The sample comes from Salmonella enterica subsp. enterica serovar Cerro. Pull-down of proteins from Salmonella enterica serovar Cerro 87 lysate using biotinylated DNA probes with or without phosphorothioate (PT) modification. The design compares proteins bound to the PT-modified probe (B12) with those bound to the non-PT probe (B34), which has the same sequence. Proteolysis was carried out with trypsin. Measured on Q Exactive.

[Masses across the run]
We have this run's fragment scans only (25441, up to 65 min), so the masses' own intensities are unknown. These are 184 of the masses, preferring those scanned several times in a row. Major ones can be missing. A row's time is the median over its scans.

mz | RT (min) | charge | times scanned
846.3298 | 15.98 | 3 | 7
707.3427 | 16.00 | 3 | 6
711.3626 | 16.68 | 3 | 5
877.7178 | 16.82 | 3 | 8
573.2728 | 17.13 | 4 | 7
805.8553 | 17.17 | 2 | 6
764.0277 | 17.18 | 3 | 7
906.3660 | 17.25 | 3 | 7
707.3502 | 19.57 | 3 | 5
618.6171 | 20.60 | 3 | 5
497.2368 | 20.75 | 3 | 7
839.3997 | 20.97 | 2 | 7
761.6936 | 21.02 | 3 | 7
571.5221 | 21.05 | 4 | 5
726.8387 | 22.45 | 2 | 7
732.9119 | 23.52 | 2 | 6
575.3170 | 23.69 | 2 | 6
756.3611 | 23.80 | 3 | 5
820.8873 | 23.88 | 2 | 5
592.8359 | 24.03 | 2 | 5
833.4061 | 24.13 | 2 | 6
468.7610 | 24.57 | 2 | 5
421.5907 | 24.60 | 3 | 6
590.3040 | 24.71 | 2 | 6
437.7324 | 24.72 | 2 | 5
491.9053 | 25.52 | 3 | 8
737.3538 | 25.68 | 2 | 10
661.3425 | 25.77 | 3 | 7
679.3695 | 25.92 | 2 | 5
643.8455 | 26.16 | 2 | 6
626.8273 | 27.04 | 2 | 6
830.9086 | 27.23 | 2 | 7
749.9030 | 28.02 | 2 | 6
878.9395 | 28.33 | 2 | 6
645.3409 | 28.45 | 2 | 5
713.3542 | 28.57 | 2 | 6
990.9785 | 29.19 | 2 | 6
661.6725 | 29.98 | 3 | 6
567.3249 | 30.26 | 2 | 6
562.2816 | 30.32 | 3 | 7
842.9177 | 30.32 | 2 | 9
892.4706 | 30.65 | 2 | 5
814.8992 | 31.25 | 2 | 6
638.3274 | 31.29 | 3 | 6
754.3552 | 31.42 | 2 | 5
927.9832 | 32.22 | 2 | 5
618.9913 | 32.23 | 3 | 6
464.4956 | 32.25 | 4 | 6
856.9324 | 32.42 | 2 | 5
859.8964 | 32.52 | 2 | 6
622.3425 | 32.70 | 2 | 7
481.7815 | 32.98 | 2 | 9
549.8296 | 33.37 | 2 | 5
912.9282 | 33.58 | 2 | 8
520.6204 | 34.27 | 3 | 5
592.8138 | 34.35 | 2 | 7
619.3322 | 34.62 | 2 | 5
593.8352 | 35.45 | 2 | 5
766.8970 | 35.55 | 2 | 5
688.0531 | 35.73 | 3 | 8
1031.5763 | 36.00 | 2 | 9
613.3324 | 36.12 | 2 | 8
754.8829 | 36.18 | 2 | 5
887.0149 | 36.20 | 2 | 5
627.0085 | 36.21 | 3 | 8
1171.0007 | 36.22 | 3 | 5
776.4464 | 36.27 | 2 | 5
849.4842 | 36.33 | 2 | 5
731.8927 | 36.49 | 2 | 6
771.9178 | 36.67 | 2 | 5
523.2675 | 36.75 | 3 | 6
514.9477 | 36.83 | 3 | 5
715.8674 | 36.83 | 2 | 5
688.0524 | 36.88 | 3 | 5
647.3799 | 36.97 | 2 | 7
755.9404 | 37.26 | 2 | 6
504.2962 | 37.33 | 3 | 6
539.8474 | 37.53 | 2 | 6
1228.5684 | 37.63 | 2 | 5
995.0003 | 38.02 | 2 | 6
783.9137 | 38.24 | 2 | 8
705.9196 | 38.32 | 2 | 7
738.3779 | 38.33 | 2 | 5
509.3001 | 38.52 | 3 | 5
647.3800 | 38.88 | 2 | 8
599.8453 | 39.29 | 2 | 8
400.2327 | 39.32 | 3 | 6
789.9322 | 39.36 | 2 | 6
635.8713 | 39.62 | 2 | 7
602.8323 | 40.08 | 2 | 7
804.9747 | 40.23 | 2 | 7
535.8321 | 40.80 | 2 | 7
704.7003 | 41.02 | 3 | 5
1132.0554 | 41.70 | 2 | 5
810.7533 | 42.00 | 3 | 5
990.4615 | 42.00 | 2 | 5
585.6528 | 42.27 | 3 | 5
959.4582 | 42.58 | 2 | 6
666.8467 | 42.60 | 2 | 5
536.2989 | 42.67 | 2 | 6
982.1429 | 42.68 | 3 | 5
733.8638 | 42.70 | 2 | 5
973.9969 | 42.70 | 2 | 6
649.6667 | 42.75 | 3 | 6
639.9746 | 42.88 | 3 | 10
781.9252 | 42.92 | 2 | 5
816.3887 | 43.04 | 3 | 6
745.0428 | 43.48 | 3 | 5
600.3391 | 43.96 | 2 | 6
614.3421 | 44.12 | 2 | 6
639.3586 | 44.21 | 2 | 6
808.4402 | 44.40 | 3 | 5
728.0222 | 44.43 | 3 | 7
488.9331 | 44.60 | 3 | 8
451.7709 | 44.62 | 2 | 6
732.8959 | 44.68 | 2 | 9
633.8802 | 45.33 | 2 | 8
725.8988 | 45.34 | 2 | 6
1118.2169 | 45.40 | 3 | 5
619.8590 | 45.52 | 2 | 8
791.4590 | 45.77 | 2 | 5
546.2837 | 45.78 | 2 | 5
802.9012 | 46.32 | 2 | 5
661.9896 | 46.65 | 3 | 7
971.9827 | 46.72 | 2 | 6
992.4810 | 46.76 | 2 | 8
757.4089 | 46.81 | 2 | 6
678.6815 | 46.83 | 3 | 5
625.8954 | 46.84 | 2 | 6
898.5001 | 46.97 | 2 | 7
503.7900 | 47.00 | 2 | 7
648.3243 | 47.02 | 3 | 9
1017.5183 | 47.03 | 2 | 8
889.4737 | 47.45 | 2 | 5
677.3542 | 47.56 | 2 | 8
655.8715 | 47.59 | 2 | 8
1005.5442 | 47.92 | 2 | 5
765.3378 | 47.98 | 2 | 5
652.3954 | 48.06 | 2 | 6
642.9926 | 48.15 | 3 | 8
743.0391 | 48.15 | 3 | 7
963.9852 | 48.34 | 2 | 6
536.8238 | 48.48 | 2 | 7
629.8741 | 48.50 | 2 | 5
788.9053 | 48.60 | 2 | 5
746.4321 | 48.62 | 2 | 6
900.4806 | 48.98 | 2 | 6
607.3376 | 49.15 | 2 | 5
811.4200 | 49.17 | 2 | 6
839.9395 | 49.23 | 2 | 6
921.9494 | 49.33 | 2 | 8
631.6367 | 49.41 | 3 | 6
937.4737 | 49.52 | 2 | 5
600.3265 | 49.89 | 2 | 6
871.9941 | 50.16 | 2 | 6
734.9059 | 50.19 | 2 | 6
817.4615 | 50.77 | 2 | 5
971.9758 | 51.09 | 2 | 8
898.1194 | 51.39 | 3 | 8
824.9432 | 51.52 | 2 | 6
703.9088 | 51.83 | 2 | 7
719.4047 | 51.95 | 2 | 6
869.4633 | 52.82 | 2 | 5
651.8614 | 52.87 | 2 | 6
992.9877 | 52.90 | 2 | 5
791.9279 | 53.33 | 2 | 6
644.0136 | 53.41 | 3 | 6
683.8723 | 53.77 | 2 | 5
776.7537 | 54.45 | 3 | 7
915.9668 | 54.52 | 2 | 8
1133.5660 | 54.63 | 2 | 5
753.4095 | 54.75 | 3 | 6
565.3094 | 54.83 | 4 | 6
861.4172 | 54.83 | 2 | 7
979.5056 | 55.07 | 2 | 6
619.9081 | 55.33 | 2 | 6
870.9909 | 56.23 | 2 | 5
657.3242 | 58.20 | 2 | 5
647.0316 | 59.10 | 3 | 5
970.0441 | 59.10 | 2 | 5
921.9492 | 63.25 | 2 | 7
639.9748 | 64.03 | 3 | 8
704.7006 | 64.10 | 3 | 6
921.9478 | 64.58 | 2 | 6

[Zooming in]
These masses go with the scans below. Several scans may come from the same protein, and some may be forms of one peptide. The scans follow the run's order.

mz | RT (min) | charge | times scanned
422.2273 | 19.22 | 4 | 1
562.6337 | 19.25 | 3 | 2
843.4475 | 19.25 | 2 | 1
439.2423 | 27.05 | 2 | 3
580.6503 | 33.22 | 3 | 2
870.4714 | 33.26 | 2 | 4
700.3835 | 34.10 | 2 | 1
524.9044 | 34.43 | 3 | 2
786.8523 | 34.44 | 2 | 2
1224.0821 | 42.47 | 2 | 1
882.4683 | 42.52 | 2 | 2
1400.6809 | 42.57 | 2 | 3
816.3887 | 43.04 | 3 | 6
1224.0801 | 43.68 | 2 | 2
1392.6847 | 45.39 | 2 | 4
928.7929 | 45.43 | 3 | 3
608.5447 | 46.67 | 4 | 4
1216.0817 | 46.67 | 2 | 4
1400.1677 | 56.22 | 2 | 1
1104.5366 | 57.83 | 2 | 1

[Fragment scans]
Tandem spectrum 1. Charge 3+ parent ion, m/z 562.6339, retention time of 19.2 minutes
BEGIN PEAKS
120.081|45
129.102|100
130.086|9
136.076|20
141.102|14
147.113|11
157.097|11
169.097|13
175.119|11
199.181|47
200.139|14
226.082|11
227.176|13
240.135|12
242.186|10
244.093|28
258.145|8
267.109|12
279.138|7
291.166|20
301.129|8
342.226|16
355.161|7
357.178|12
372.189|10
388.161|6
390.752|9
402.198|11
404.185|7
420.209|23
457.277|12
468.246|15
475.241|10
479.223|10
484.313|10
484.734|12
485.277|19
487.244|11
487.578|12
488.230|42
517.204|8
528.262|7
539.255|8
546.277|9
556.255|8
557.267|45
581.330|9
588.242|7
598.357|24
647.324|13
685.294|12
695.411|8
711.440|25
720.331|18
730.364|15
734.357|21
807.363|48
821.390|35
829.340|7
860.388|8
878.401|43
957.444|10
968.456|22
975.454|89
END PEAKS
Putative peptide: LLKENLPASYHEGSK (99%)
What each peak is: y1-H2O (129.102); y1-NH3 (130.086); imm(Y) (136.076); int. PA-CO (141.102); y1 (147.113); int. PA (169.097); a2 (199.181); int. EN-H2O (226.082); b2 (227.176); int. KE-H2O (240.135); int. LK (242.186); int. EN (244.093); int. KE (258.145); int. HE (267.109); y5 2+ (279.138); y3 (291.166); int. YH (301.129); int. ENL (357.178); int. KEN (372.189); int. SYH (388.161); y4-H2O (402.198); y7 2+ (404.185); y4 (420.209); y9-H2O 2+ (479.223); b4 (484.313); y13 3+ (487.244); y13 3+ M+1 (487.578); y9 2+ (488.230); int. SYHE (517.204); y5-H2O (539.255); int. PASYH (556.255); y5 (557.267); b5-NH3 (581.330); b5 (598.357); int. PASYHE (685.294); b6 (711.440); y6 (720.331); y13 2+ (730.364); y7 (807.363); y8-H2O (860.388); y8 (878.401); y9-H2O (957.444); y9 (975.454)

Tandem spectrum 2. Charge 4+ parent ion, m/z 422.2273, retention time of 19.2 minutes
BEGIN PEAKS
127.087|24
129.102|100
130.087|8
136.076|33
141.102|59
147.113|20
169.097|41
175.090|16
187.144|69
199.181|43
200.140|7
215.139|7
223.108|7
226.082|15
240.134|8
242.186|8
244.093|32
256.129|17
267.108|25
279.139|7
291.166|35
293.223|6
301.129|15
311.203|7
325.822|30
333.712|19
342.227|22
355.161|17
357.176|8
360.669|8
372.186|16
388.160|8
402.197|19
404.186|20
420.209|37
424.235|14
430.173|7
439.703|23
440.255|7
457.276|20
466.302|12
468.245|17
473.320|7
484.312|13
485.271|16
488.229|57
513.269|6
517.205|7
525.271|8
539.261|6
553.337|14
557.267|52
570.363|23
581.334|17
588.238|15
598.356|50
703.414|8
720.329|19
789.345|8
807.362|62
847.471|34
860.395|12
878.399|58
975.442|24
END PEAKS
Same neutral mass as scan 1, at another charge and at about the same time. The peaks in common include that scan's y4, y5, y5 2+, y6, y7, y7 2+, y8 and y9 2+.
Putative peptide: LLKENLPASYHEGSK (99%)
What each peak is: y1-H2O (129.102); y1-NH3 (130.087); imm(Y) (136.076); int. PA-CO (141.102); y1 (147.113); int. PA (169.097); a2 (199.181); int. EN-H2O (226.082); int. LK (242.186); int. EN (244.093); int. PAS (256.129); int. HE (267.108); y5 2+ (279.139); y3 (291.166); int. YH (301.129); y9 3+ (325.822); int. ENL (357.176); y6 2+ (360.669); int. KEN (372.186); int. SYH (388.160); y4-H2O (402.197); y7 2+ (404.186); y4 (420.209); int. YHE (430.173); y8 2+ (439.703); b4-H2O (466.302); b4 (484.312); int. LKEN (485.271); y9 2+ (488.229); int. SYHE (517.205); y5-H2O (539.261); y5 (557.267); a5 (570.363); b5-NH3 (581.334); b5 (598.356); y6 (720.329); y7-H2O (789.345); y7 (807.362); y8-H2O (860.395); y8 (878.399)

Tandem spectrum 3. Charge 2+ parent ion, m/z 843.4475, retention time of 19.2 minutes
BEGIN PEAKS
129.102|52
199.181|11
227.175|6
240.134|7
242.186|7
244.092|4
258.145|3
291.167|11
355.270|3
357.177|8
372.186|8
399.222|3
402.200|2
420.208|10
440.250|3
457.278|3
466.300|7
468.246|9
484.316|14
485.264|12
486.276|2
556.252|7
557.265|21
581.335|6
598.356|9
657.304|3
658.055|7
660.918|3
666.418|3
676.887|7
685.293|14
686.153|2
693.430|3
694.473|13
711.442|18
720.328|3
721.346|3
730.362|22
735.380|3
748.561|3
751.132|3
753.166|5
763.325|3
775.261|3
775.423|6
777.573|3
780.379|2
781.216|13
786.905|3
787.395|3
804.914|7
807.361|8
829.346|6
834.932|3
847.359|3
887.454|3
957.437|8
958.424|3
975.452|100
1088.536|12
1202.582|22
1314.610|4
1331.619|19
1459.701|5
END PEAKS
The same neutral mass as scan 2, in a different charge state and at about the same time. Shared peaks include scan 2's b4, b5, y3, y4, y5, y6 and y7.
Putative peptide: LLKENLPASYHEGSK (99%)
What each peak is: y1-H2O (129.102); a2 (199.181); b2 (227.175); int. KE-H2O (240.134); int. LK (242.186); int. EN (244.092); int. KE (258.145); y3 (291.167); b3 (355.270); int. ENL (357.177); int. KEN (372.186); y4-H2O (402.200); y4 (420.208); b4-H2O (466.300); b4 (484.316); int. PASYH (556.252); y5 (557.265); b5-NH3 (581.335); b5 (598.356); y12-H2O 2+ (657.304); int. PASYHE (685.293); b6-H2O (693.430); b6 (711.442); y6 (720.328); y13 2+ (730.362); y14 2+ (786.905); y7 (807.361); precursor-NH3 2+ (834.932); y9-H2O (957.437); y9-NH3 (958.424); y9 (975.452); y10 (1088.536); y11 (1202.582); y12 (1331.619); y13 (1459.701)

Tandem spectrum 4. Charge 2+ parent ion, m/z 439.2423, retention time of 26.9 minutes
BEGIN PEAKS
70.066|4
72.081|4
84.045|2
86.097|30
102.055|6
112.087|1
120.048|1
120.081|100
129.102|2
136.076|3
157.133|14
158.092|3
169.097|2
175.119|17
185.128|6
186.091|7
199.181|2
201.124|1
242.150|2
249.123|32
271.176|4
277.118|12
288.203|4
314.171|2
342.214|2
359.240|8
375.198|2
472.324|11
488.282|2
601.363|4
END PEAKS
Putative peptide: FEELALR (99%)
What each peak is: imm(E-H2O) (84.045); imm(L/I) (86.097); imm(E) (102.055); imm(R-NH3) (112.087); imm(F) (120.081); int. LA-CO (157.133); y1-NH3 (158.092); y1 (175.119); int. LA (185.128); a2 (249.123); y2-NH3 (271.176); b2 (277.118); y2 (288.203); int. ELA (314.171); y3-NH3 (342.214); y3 (359.240); y4 (472.324); y5 (601.363)

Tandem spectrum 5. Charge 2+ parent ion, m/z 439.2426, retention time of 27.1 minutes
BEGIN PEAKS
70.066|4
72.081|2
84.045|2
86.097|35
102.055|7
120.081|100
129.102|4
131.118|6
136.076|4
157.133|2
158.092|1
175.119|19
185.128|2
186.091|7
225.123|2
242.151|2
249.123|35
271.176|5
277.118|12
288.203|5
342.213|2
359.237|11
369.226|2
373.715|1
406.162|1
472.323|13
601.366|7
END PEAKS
The same precursor as scan 4 and at about the same time. Shared peaks include scan 4's b2, y1, y2, y3, y4 and y5.
Putative peptide: FEELALR (99%)
What each peak is: imm(E-H2O) (84.045); imm(L/I) (86.097); imm(E) (102.055); imm(F) (120.081); int. LA-CO (157.133); y1-NH3 (158.092); y1 (175.119); int. LA (185.128); a2 (249.123); y2-NH3 (271.176); b2 (277.118); y2 (288.203); y3-NH3 (342.213); y3 (359.237); b3 (406.162); y4 (472.323); y5 (601.366)

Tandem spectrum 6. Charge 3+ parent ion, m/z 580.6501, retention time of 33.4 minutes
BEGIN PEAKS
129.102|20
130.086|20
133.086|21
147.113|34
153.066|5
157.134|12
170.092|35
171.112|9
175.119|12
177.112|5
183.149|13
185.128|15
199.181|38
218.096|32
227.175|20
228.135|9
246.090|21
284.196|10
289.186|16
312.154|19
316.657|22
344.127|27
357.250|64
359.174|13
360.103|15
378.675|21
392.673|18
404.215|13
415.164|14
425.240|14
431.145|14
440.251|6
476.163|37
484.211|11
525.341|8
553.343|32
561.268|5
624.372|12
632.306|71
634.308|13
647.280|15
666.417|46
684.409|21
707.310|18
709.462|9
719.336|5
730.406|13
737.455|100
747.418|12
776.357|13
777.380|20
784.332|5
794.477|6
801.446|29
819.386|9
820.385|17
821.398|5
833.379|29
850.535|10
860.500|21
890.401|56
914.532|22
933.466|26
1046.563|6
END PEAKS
Putative peptide: KPDVIIALGGGSPMDAAK (99%)
What each peak is: y1-H2O (129.102); y1-NH3 (130.086); y1 (147.113); int. LGG (228.135); y3 (289.186); int. PDV (312.154); y6 2+ (316.657); int. PMD (344.127); y4 (404.215); int. PMDA (415.164); int. PDVI (425.240); b4 (440.251); y6 (632.306); b6 (666.417); a7 (709.462); y7 (719.336); b7 (737.455); y8 (776.357); y9 (833.379); b8 (850.535); y10 (890.401)

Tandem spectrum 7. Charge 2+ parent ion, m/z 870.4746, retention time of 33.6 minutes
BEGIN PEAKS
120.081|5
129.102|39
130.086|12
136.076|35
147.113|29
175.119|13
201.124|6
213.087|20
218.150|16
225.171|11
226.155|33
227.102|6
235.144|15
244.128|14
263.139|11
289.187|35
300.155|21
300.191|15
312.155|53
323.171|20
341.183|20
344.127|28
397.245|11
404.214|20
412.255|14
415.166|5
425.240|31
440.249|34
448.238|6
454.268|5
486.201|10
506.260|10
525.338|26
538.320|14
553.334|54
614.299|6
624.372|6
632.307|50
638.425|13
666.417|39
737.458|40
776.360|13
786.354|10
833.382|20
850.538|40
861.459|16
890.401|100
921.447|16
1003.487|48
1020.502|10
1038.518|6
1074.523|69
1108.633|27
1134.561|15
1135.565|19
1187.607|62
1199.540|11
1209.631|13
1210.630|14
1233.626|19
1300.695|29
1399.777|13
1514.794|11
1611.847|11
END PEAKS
The same neutral mass as scan 6, in a different charge state and at about the same time. The peaks in common include scan 6's b8, y1, y3, y4, y6, y8, y9 and y10.
Putative peptide: KPDVIIALGGGSPMDAAK (99%)
What each peak is: y1-H2O (129.102); y1-NH3 (130.086); y1 (147.113); y2-NH3 (201.124); int. PD (213.087); y2 (218.150); b2 (226.155); y3 (289.187); int. PDV (312.155); b3-H2O (323.171); b3 (341.183); int. PMD (344.127); y4 (404.214); a4 (412.255); int. PMDA (415.166); int. PDVI (425.240); b4 (440.249); int. PMDAA (486.201); a5 (525.338); int. PDVII (538.320); b5 (553.334); y6-H2O (614.299); y6 (632.307); a6 (638.425); b6 (666.417); b7 (737.458); y8 (776.360); y9 (833.382); b8 (850.538); precursor-H2O 2+ (861.459); y10 (890.401); y11 (1003.487); y12 (1074.523); b12 (1108.633); y13 (1187.607); y14 (1300.695); y16 (1514.794); y17 (1611.847)

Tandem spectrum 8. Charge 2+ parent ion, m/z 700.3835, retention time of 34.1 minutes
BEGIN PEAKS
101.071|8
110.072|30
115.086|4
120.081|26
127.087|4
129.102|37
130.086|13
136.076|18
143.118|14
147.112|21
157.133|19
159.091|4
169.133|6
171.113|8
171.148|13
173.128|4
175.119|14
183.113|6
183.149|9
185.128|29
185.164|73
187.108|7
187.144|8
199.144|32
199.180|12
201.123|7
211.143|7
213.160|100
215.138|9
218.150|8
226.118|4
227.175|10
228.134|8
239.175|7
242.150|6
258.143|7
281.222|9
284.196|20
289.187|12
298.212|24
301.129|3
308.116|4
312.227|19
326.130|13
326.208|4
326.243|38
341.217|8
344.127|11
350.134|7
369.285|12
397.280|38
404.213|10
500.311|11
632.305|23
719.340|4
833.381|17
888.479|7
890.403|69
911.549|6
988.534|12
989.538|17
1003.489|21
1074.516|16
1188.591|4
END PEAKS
Relative to scan 6, the neutral mass is about 340.18 Da lighter. Recurring here: that scan's y1, y3, y4, y6, y7, y9 and y10. Moved by the same mass: that scan's b6 to 326.243 (b3 here), b7 to 397.280 (b4 here).
Putative peptide: VIIALGGGSPMDAAK (99%)
What each peak is: y1-H2O (129.102); y1-NH3 (130.086); int. LG-CO (143.118); y1 (147.112); int. IA-CO (157.133); int. LG (171.113); int. IA (185.128); a2 (185.164); int. II-CO (199.180); y2-NH3 (201.123); b2 (213.160); y2 (218.150); int. II (227.175); int. LGG (228.134); int. ALG (242.150); y3 (289.187); int. IIA (298.212); b3 (326.243); int. PMD (344.127); a4 (369.285); b4 (397.280); y4 (404.213); y6 (632.305); y7 (719.340); y9 (833.381); y10 (890.403); y11 (1003.489); y12 (1074.516)

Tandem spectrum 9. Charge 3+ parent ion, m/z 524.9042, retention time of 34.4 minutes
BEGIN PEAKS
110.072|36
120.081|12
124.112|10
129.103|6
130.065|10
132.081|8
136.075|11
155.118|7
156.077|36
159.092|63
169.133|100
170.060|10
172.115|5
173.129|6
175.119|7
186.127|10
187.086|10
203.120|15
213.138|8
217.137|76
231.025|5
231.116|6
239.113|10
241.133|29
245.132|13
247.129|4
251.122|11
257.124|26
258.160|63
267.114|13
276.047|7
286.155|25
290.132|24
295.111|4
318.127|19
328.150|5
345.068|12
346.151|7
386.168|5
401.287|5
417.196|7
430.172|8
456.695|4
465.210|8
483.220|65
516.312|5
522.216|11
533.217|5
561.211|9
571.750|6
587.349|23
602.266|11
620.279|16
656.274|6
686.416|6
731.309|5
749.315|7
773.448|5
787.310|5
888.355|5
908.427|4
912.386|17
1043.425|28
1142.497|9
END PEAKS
Putative peptide: IMWVMYEHPETH (99%)
What each peak is: imm(H) (110.072); imm(Y) (136.075); y1 (156.077); imm(W) (159.092); int. VM-CO (203.120); a2 (217.137); int. VM (231.116); y2-H2O (239.113); b2 (245.132); y2 (257.124); int. WV-CO (258.160); int. MY-CO (267.114); int. WV (286.155); int. MW-CO (290.132); int. MY (295.111); int. MW (318.127); int. PET (328.150); y3 (386.168); int. MWV (417.196); int. YEH (430.172); y7 2+ (456.695); y4-H2O (465.210); y4 (483.220); y8 2+ (522.216); int. MYEH (561.211); y9 2+ (571.750); y5-H2O (602.266); y5 (620.279); y6-H2O (731.309); y6 (749.315); y7 (912.386); y8 (1043.425); y9 (1142.497)

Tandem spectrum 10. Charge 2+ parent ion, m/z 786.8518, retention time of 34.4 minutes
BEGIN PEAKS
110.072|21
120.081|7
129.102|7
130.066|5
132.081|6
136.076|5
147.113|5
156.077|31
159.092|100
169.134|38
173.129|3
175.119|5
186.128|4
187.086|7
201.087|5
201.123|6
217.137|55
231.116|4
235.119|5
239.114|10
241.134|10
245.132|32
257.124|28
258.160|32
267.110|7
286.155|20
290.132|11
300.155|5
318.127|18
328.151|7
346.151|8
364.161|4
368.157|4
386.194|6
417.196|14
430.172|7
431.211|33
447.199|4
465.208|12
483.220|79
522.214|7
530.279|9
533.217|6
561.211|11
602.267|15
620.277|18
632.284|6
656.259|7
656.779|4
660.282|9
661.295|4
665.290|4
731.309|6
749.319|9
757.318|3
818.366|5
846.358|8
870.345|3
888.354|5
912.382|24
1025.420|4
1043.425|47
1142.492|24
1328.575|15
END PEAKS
Same neutral mass as scan 9, at another charge and at about the same time. The peaks in common include scan 9's y2, y4, y5, y6, y7, y8, y8 2+ and y9.
Putative peptide: IMWVMYEHPETH (99%)
What each peak is: imm(H) (110.072); imm(Y) (136.076); y1 (156.077); imm(W) (159.092); a2 (217.137); int. VM (231.116); int. HP (235.119); y2-H2O (239.114); b2 (245.132); y2 (257.124); int. WV-CO (258.160); int. EH (267.110); int. WV (286.155); int. MW-CO (290.132); int. MW (318.127); int. PET (328.151); int. EHP-H2O (346.151); int. EHP (364.161); y3-H2O (368.157); int. MWV (417.196); int. YEH (430.172); b3 (431.211); y4-H2O (465.208); y4 (483.220); y8 2+ (522.214); b4 (530.279); int. MYEH (561.211); y5-H2O (602.267); y5 (620.277); y6-H2O (731.309); y6 (749.319); y7 (912.382); y8-H2O (1025.420); y8 (1043.425); y9 (1142.492); y10 (1328.575)

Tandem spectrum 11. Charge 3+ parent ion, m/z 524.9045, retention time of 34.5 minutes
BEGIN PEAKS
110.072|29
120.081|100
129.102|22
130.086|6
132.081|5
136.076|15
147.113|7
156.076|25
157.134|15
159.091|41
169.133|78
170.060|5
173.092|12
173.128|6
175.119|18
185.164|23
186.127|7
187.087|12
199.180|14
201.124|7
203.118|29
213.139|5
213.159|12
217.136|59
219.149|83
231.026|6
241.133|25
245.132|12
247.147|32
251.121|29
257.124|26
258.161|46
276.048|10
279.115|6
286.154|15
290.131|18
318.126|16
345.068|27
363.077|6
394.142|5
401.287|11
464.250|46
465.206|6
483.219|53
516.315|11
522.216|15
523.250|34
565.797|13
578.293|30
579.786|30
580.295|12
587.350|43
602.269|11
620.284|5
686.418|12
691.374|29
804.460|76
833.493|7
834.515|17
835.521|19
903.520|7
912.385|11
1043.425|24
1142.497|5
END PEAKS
The same precursor as scan 9 and at about the same time. The peaks in common include that scan's y1, y2, y4, y5, y7, y8, y8 2+ and y9.
Putative peptide: IMWVMYEHPETH (99%)
What each peak is: imm(H) (110.072); imm(Y) (136.076); y1 (156.076); imm(W) (159.091); a2 (217.136); b2 (245.132); y2 (257.124); y4-H2O (465.206); y4 (483.219); y8 2+ (522.216); y5-H2O (602.269); y5 (620.284); y7 (912.385); y8 (1043.425); y9 (1142.497)

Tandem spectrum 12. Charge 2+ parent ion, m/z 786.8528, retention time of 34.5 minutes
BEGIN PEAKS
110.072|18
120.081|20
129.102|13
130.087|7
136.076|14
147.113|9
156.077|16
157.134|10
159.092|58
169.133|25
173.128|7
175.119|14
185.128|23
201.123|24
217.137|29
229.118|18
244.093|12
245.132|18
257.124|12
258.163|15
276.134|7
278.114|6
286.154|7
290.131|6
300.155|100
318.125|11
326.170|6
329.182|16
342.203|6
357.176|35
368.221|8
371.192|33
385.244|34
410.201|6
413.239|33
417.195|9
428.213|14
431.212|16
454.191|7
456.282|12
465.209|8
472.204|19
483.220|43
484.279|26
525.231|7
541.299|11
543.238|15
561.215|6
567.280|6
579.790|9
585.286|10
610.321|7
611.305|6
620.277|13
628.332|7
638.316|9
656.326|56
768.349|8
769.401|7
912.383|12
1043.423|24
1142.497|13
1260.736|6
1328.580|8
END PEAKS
The same neutral mass as scan 9, in a different charge state and at about the same time. The peaks in common include that scan's b2, y1, y2, y4, y5, y7, y8 and y9.
Putative peptide: IMWVMYEHPETH (99%)
What each peak is: imm(H) (110.072); imm(Y) (136.076); y1 (156.077); imm(W) (159.092); a2 (217.137); b2 (245.132); y2 (257.124); int. MWV (417.195); b3 (431.212); y4-H2O (465.209); y4 (483.220); int. MYEH (561.215); y5 (620.277); y7 (912.383); y8 (1043.423); y9 (1142.497); y10 (1328.580)

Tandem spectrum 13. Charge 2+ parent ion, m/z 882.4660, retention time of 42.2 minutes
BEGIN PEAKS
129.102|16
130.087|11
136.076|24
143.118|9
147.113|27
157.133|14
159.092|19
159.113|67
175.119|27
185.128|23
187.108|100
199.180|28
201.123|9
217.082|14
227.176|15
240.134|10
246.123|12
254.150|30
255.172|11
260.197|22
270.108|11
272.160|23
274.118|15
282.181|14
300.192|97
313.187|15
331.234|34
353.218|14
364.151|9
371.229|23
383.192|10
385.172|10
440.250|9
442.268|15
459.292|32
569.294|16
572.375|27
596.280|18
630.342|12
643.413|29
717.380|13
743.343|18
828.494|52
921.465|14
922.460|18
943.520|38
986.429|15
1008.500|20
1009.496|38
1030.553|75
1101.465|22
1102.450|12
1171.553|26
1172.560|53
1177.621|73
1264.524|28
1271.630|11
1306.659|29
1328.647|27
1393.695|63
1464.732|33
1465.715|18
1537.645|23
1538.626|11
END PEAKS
Putative peptide: SVLASEFSDGQALQALK (99%)
What each peak is: y1-H2O (129.102); y1-NH3 (130.087); y1 (147.113); int. LA-CO (157.133); a2 (159.113); int. LA (185.128); b2 (187.108); int. SE (217.082); int. LAS-H2O (254.150); y2 (260.197); int. LAS (272.160); b3-H2O (282.181); b3 (300.192); int. QAL (313.187); y3 (331.234); b4-H2O (353.218); int. SEF (364.151); b4 (371.229); b5-H2O (440.250); y4-NH3 (442.268); y4 (459.292); b6-H2O (569.294); y5 (572.375); y6 (643.413); y8 (828.494); y9 (943.520); y10 (1030.553); y11 (1177.621); y12 (1306.659); y13 (1393.695); y14 (1464.732)

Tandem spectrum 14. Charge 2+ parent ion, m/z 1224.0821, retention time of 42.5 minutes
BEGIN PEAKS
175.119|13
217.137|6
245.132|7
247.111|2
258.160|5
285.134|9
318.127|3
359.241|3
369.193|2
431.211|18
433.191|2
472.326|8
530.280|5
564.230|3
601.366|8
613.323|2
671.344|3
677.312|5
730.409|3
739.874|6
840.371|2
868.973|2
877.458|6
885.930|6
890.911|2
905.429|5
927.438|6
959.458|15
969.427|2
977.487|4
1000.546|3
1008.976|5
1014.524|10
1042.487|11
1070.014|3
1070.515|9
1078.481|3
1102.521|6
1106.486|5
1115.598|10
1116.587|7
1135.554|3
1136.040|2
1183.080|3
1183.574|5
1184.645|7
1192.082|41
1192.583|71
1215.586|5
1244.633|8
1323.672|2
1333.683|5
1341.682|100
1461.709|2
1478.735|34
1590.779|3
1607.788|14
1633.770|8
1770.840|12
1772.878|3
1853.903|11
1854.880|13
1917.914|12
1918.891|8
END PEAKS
Relative to scan 9, this peptide measures about 874.46 Da heavier. Recurring here: scan 9's b2. Shifted by that mass, divided by the ion's charge: that scan's y8 2+ to 959.458 (y15 2+ here), y9 2+ to 1008.976 (y16 2+ here).
Putative peptide: IMWVM[Oxidation]YEHPETHFEELALR (99%)
What each peak is: y1 (175.119); a2 (217.137); b2 (245.132); int. VM[Oxidation] (247.111); int. HF (285.134); int. MW (318.127); y3 (359.241); b3 (431.211); int. WVM[Oxidation] (433.191); y4 (472.326); b4 (530.280); int. MWVM[Oxidation] (564.230); y5 (601.366); y11 2+ (671.344); b5 (677.312); y6 (730.409); y12 2+ (739.874); b6 (840.371); y14 2+ (885.930); b7-CH4SO (905.429); y15 2+ (959.458); b7 (969.427); y16 2+ (1008.976); y8 (1014.524); b8-CH4SO (1042.487); a8 (1078.481); b8 (1106.486); y9 (1115.598); precursor-CH4SO 2+ (1192.082); precursor-CH4SO 2+ M+1 (1192.583); precursor-NH3 2+ (1215.586); y10 (1244.633); y11-H2O (1323.672); y11 (1341.682); y12-NH3 (1461.709); y12 (1478.735); y13-NH3 (1590.779); y13 (1607.788); y14 (1770.840)

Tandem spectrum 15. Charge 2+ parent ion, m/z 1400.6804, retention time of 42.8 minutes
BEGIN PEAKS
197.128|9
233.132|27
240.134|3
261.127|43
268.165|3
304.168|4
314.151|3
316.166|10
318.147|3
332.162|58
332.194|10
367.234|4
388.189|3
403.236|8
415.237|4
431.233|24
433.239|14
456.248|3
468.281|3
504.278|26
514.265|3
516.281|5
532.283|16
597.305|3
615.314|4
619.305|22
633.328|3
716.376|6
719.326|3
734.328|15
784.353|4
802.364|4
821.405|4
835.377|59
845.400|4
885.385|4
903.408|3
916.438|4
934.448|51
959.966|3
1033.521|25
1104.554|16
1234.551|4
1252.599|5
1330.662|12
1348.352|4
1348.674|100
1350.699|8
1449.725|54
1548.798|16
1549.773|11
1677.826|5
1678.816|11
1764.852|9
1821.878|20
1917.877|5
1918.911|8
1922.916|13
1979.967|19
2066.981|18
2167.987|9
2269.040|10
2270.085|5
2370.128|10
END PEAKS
Putative peptide: M[Oxidation]IAVTTTSGTGSEVTPFAVVTDDATGQK (99%)
What each peak is: b2-CH4SO (197.128); a2 (233.132); b2 (261.127); b3-CH4SO (268.165); a3 (304.168); b3-H2O (314.151); int. PFA (316.166); b3 (332.162); y3 (332.194); b4-CH4SO (367.234); a4 (403.236); y4-H2O (415.237); b4 (431.233); y4 (433.239); b5-CH4SO (468.281); y5 (504.278); b5-H2O (514.265); b5 (532.283); b6-H2O (615.314); y6 (619.305); b6 (633.328); b7-H2O (716.376); y7 (734.328); b8 (821.405); y8 (835.377); y9-H2O (916.438); y9 (934.448); y10 (1033.521); y11 (1104.554); b13-H2O (1234.551); y13-H2O (1330.662); y13 (1348.674); y14 (1449.725); y15 (1548.798); y16 (1677.826); b17-H2O (1678.816); y17 (1764.852); y18 (1821.878); y19 (1922.916); y20 (1979.967); y21 (2066.981); y23 (2269.040); y24 (2370.128)

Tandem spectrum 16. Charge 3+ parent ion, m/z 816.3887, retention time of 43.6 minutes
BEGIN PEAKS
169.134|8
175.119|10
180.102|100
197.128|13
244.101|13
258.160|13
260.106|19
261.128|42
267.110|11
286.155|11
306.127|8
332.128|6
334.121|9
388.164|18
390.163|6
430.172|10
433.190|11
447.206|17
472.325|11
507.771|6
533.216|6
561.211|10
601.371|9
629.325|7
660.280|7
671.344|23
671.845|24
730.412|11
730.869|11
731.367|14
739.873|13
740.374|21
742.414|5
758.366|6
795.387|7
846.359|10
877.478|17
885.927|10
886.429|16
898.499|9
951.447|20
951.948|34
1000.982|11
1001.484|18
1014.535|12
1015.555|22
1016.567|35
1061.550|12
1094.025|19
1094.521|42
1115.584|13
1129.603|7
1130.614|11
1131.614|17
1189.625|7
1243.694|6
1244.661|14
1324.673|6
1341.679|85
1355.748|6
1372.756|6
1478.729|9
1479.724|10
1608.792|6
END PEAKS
The same neutral mass as scan 14, in a different charge state. A modification may sit on another residue here, which would move the fragments between the two sites. Shared peaks include that scan's y6, y8, y9, y11, y11 2+, y12, y12 2+ and y14 2+.
Putative peptide: IM[Oxidation]WVMYEHPETHFEELALR (99%)
What each peak is: y1 (175.119); b2-CH4SO (197.128); b2 (261.128); int. YEH (430.172); int. M[Oxidation]WV (433.190); b3 (447.206); y4 (472.325); y8 2+ (507.771); int. MYEH (561.211); y5 (601.371); y11 2+ (671.344); y11 2+ M+1 (671.845); y6 (730.412); y12-H2O 2+ (730.869); y12-NH3 2+ (731.367); y12 2+ (739.873); y12 2+ M+1 (740.374); y13-H2O 2+ (795.387); y7 (877.478); y14 2+ (885.927); y14 2+ M+1 (886.429); y15 2+ (951.447); y15 2+ M+1 (951.948); y16 2+ (1000.982); y16 2+ M+1 (1001.484); y8 (1014.535); y17 2+ (1094.025); y17 2+ M+1 (1094.521); y9 (1115.584); y11 (1341.679); y12 (1478.729); y12 M+1 (1479.724)

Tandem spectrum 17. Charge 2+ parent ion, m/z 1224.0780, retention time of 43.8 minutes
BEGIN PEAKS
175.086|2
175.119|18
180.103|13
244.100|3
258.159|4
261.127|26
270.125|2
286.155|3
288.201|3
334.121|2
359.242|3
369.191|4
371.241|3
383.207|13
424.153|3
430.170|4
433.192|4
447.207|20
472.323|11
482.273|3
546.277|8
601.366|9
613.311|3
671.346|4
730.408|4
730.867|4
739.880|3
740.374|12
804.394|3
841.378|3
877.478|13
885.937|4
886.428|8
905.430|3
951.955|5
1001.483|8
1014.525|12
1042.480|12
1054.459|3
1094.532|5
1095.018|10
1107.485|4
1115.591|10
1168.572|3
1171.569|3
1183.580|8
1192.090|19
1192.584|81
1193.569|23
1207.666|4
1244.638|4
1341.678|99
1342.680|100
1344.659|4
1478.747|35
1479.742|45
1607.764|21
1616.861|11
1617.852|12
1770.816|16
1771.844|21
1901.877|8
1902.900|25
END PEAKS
Same neutral mass as scan 16, at another charge and at about the same time. Shared peaks include scan 16's y7, y8, y9, y11, y11 2+, y12, y12 2+ and y14 2+.
Putative peptide: IM[Oxidation]WVMYEHPETHFEELALR (99%)
What each peak is: y1 (175.119); int. WV-CO (258.159); b2 (261.127); int. WV (286.155); y2 (288.201); int. M[Oxidation]W (334.121); y3 (359.242); b3-CH4SO (383.207); int. MYE (424.153); int. YEH (430.170); int. M[Oxidation]WV (433.192); b3 (447.207); y4 (472.323); b4-CH4SO (482.273); b4 (546.277); y5 (601.366); y11 2+ (671.346); y6 (730.408); y12-H2O 2+ (730.867); y12 2+ (739.880); y13 2+ (804.394); y7 (877.478); y14 2+ (885.937); y8 (1014.525); b8-CH4SO (1042.480); y9 (1115.591); precursor-CH4SO 2+ (1192.090); y10 (1244.638); y11 (1341.678); y11 M+1 (1342.680); y12 (1478.747); y12 M+1 (1479.742); y13 (1607.764); y14 (1770.816); y15 (1901.877)

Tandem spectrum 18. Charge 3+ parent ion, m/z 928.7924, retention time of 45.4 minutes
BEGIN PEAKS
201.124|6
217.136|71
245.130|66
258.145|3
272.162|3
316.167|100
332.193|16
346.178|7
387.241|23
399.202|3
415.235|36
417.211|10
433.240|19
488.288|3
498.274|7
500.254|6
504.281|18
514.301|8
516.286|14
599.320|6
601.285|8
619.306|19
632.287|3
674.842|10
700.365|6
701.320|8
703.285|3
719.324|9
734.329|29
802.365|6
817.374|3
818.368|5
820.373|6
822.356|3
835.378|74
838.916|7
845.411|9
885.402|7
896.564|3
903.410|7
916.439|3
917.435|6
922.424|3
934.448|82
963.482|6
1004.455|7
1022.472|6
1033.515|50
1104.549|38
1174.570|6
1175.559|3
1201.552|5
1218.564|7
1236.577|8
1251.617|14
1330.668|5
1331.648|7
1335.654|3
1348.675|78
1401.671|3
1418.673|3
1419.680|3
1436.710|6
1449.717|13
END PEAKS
Against scan 15, the neutral mass is about 15.99 Da lighter. Recurring here: that scan's y6, y7, y8, y9, y10, y11, y13 and y14. Moved by the same mass: scan 15's b2 to 245.130, b3 to 316.167, b4 to 415.235, b5 to 516.286.
Putative peptide: MIAVTTTSGTGSEVTPFAVVTDDATGQK (99%)
What each peak is: int. VT (201.124); a2 (217.136); b2 (245.130); y2-NH3 (258.145); int. AVT (272.162); b3 (316.167); y3 (332.193); int. TPF (346.178); a4 (387.241); b4 (415.235); int. TPFA (417.211); y4 (433.240); a5 (488.288); b5-H2O (498.274); y5 (504.281); int. PFAVV (514.301); b5 (516.286); b6-H2O (599.320); y6-H2O (601.285); y6 (619.306); y13 2+ (674.842); b7-H2O (700.365); y7 (734.329); y8-H2O (817.374); y8 (835.378); y9-H2O (916.439); y9-NH3 (917.435); y9 (934.448); b10 (963.482); y10 (1033.515); y11 (1104.549); b13-H2O (1218.564); b13 (1236.577); y12 (1251.617); y13-H2O (1330.668); y13-NH3 (1331.648); b14 (1335.654); y13 (1348.675); b15-H2O (1418.673); b15-H2O M+1 (1419.680); b15 (1436.710); y14 (1449.717)

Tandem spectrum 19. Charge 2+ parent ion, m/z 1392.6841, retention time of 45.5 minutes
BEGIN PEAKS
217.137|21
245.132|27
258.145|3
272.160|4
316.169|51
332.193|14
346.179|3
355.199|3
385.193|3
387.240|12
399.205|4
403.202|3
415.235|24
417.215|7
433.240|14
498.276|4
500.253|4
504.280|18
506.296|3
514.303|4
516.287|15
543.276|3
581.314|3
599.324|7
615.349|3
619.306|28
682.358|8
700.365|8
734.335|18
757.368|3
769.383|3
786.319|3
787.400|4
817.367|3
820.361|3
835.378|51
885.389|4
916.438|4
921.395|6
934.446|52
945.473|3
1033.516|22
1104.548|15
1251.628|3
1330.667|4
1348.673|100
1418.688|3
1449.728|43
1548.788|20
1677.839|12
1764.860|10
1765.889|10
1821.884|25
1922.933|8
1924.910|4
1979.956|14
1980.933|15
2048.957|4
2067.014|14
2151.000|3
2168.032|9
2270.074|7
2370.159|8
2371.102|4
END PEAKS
Same neutral mass as scan 18, in a different charge state and at about the same time. Recurring here: scan 18's y7, y8, y9, y10, y11, y12, y13 and y14.
Putative peptide: MIAVTTTSGTGSEVTPFAVVTDDATGQK (99%)
What each peak is: a2 (217.137); b2 (245.132); y2-NH3 (258.145); int. AVT (272.160); b3 (316.169); y3 (332.193); int. TPF (346.179); a4 (387.240); b4 (415.235); int. TPFA (417.215); y4 (433.240); b5-H2O (498.276); y5 (504.280); int. PFAVV (514.303); b5 (516.287); b6-H2O (599.324); int. PFAVVT (615.349); y6 (619.306); b7-H2O (700.365); y7 (734.335); b8-H2O (787.400); y8-H2O (817.367); y8 (835.378); y9-H2O (916.438); y9 (934.446); b10-H2O (945.473); y10 (1033.516); y11 (1104.548); y12 (1251.628); y13-H2O (1330.667); y13 (1348.673); b15-H2O (1418.688); y14 (1449.728); y15 (1548.788); y16 (1677.839); y17 (1764.860); y18 (1821.884); y19 (1922.933); y20 (1979.956); y21-H2O (2048.957); y22-NH3 (2151.000); y22 (2168.032)

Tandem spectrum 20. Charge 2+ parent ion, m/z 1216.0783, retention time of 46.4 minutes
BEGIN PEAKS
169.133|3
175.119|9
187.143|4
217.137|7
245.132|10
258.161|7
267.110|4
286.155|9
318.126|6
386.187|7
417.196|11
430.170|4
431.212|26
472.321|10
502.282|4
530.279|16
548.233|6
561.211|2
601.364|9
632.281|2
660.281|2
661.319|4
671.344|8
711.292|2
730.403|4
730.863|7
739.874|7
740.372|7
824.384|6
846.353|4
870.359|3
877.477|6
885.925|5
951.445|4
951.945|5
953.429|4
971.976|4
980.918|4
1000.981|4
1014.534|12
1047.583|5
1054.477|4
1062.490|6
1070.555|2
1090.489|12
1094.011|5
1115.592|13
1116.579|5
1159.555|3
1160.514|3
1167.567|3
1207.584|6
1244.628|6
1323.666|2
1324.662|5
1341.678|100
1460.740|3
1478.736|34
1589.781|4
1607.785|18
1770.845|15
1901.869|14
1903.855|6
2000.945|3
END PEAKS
Against scan 17, the neutral mass is about 16.00 Da lighter. Recurring here: that scan's y11, y11 2+, y12, y12 2+, y13, y14, y14 2+ and y15. Moved by the same mass: scan 17's b2 to 245.132, b3 to 431.212, b4 to 530.279.
Putative peptide: IMWVMYEHPETHFEELALR (99%)
What each peak is: y1 (175.119); a2 (217.137); b2 (245.132); int. WV-CO (258.161); int. EH (267.110); int. WV (286.155); int. MW (318.126); int. MWV (417.196); int. YEH (430.170); b3 (431.212); y4 (472.321); a4 (502.282); b4 (530.279); int. MWVM (548.233); int. MYEH (561.211); y5 (601.364); b5 (661.319); y11 2+ (671.344); y6 (730.403); y12-H2O 2+ (730.863); y12 2+ (739.874); y12 2+ M+1 (740.372); b6 (824.384); y7 (877.477); y14 2+ (885.925); y15 2+ (951.445); y15 2+ M+1 (951.945); b7 (953.429); y16 2+ (1000.981); y8 (1014.534); a8 (1062.490); b8 (1090.489); y17 2+ (1094.011); y9 (1115.592); y10 (1244.628); y11-H2O (1323.666); y11-NH3 (1324.662); y11 (1341.678); y12-H2O (1460.740); y12 (1478.736); y13-H2O (1589.781); y13 (1607.785); y14 (1770.845); y15 (1901.869); y16 (2000.945)

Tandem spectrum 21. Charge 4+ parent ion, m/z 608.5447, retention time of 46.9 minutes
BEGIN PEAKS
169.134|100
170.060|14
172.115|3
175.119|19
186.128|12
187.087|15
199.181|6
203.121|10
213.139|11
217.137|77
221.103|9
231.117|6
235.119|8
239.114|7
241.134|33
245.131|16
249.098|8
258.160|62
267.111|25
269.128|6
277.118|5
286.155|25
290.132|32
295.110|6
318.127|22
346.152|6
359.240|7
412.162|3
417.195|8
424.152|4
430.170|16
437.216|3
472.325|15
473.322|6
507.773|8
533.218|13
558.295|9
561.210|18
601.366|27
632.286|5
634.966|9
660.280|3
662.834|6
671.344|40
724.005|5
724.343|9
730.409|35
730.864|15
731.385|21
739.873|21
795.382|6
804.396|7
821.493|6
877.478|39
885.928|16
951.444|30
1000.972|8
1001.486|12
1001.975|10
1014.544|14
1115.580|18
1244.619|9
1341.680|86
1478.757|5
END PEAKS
Same neutral mass as scan 20, at another charge and at about the same time. Recurring here: scan 20's y9, y10, y11, y11 2+, y12 2+, y14 2+, y15 2+ and y16 2+.
Putative peptide: IMWVMYEHPETHFEELALR (99%)
What each peak is: y1 (175.119); int. VM-CO (203.121); a2 (217.137); int. TH-H2O (221.103); int. VM (231.117); int. HP (235.119); int. TH (239.114); b2 (245.131); int. EH-H2O (249.098); int. WV-CO (258.160); int. EH (267.111); int. FE (277.118); int. WV (286.155); int. MW-CO (290.132); int. MY (295.110); int. MW (318.127); y3 (359.240); int. YEH-H2O (412.162); int. MWV (417.195); int. MYE (424.152); int. YEH (430.170); y4 (472.325); y8 2+ (507.773); y9 2+ (558.295); int. MYEH (561.210); y5 (601.366); y11-NH3 2+ (662.834); y11 2+ (671.344); y6 (730.409); y12-H2O 2+ (730.864); y12 2+ (739.873); y13-H2O 2+ (795.382); y13 2+ (804.396); y7 (877.478); y14 2+ (885.928); y15 2+ (951.444); y16 2+ (1000.972); y8 (1014.544); y9 (1115.580); y10 (1244.619); y11 (1341.680)

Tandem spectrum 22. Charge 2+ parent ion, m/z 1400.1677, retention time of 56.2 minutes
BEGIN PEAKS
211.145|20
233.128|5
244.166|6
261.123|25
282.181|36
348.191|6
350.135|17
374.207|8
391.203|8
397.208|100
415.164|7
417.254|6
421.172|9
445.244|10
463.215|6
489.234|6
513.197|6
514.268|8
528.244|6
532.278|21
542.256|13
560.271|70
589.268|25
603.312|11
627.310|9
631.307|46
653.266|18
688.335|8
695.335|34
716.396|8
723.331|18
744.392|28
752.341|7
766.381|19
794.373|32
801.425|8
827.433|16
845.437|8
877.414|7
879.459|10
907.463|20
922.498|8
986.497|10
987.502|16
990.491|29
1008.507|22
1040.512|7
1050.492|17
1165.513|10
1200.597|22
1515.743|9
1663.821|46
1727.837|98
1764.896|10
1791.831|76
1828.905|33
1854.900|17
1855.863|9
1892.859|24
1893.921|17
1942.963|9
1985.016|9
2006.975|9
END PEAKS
Putative peptide: YPLADYALTPDMAIVDANLVM[Oxidation]DM[Oxidation]PK (99%)
What each peak is: a2 (233.128); y2 (244.166); b2 (261.123); int. PLA (282.181); int. YAL (348.191); int. ADY (350.135); b3 (374.207); y3 (391.203); int. PLAD (397.208); int. PDMA (415.164); int. ADYA (421.172); b4 (445.244); int. LADY (463.215); a5 (532.278); b5-H2O (542.256); b5 (560.271); y5-CH4SO (589.268); int. PLADYA (631.307); y5 (653.266); y6-CH4SO (688.335); a6 (695.335); b6 (723.331); y6 (752.341); a7 (766.381); b7 (794.373); a8 (879.459); b8 (907.463); y9-CH4SO (986.497); b9-H2O (990.491); b9 (1008.507); y9 (1050.492); y10 (1165.513); y11-CH4SO (1200.597); y14-CH4SO (1515.743); y16-CH4SO (1727.837); y16 (1791.831); y17 (1892.859)

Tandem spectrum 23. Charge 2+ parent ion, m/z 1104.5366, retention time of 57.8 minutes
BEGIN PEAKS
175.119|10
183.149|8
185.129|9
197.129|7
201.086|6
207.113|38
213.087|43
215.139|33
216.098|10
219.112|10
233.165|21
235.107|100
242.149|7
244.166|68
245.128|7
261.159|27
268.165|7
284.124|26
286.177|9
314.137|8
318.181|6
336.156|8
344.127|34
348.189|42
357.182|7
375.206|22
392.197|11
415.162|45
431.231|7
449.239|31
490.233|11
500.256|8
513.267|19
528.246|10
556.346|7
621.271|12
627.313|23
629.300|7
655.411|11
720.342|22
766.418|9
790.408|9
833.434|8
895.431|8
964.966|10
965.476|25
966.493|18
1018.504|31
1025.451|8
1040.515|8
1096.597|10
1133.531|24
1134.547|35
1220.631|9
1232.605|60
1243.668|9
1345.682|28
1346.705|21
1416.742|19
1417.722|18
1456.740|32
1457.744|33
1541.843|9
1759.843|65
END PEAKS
Putative peptide: YALTPDMAIVDANLVMDMPK (99%)
What each peak is: int. AL (185.129); int. LT-H2O (197.129); a2 (207.113); int. PD (213.087); int. LT (215.139); b2 (235.107); y2 (244.166); int. ALT-H2O (268.165); int. ALT (286.177); int. TPD (314.137); int. PDM (344.127); b3 (348.189); y3 (375.206); int. PDMA (415.162); b4-H2O (431.231); b4 (449.239); y4 (490.233); int. PDMAI (528.246); y5 (621.271); int. PDMAIV (627.313); y6 (720.342); y7 (833.434); y9 (1018.504); y10 (1133.531); y11 (1232.605); y12 (1345.682); y16 (1759.843)

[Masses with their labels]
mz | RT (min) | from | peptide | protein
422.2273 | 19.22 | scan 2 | LLKENLPASYHEGSK | adhE
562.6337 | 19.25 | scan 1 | LLKENLPASYHEGSK | adhE
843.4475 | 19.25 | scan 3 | LLKENLPASYHEGSK | adhE
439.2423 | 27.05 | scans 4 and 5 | FEELALR | adhE
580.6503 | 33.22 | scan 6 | KPDVIIALGGGSPMDAAK | adhE
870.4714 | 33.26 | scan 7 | KPDVIIALGGGSPMDAAK | adhE
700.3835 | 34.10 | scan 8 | VIIALGGGSPMDAAK | adhE
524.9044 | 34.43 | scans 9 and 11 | IMWVMYEHPETH | adhE
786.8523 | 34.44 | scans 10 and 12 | IMWVMYEHPETH | adhE
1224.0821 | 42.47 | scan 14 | IMWVM[Oxidation]YEHPETHFEELALR | adhE
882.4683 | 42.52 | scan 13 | SVLASEFSDGQALQALK | adhE
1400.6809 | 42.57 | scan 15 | M[Oxidation]IAVTTTSGTGSEVTPFAVVTDDATGQK | adhE
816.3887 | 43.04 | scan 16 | IM[Oxidation]WVMYEHPETHFEELALR | adhE
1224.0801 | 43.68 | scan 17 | IM[Oxidation]WVMYEHPETHFEELALR | adhE
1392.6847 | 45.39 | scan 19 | MIAVTTTSGTGSEVTPFAVVTDDATGQK | adhE
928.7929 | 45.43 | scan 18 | MIAVTTTSGTGSEVTPFAVVTDDATGQK | adhE
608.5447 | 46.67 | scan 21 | IMWVMYEHPETHFEELALR | adhE
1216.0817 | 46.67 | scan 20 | IMWVMYEHPETHFEELALR | adhE
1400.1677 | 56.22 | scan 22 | YPLADYALTPDMAIVDANLVM[Oxidation]DM[Oxidation]PK | adhE
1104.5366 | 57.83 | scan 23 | YALTPDMAIVDANLVMDMPK | adhE

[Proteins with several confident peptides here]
- Scans 1, 2, 3, 4, 5, 6, 7, 8, 9, 10, 11, 12, 13, 14, 15, 16, 17, 18, 19, 20, 21, 22 and 23: 10 peptides of Aldehyde-alcohol dehydrogenase (adhE, A0A2T9QFM1). These scans cover residues 536-572, 592-644 and 664-695 of its 892 residues.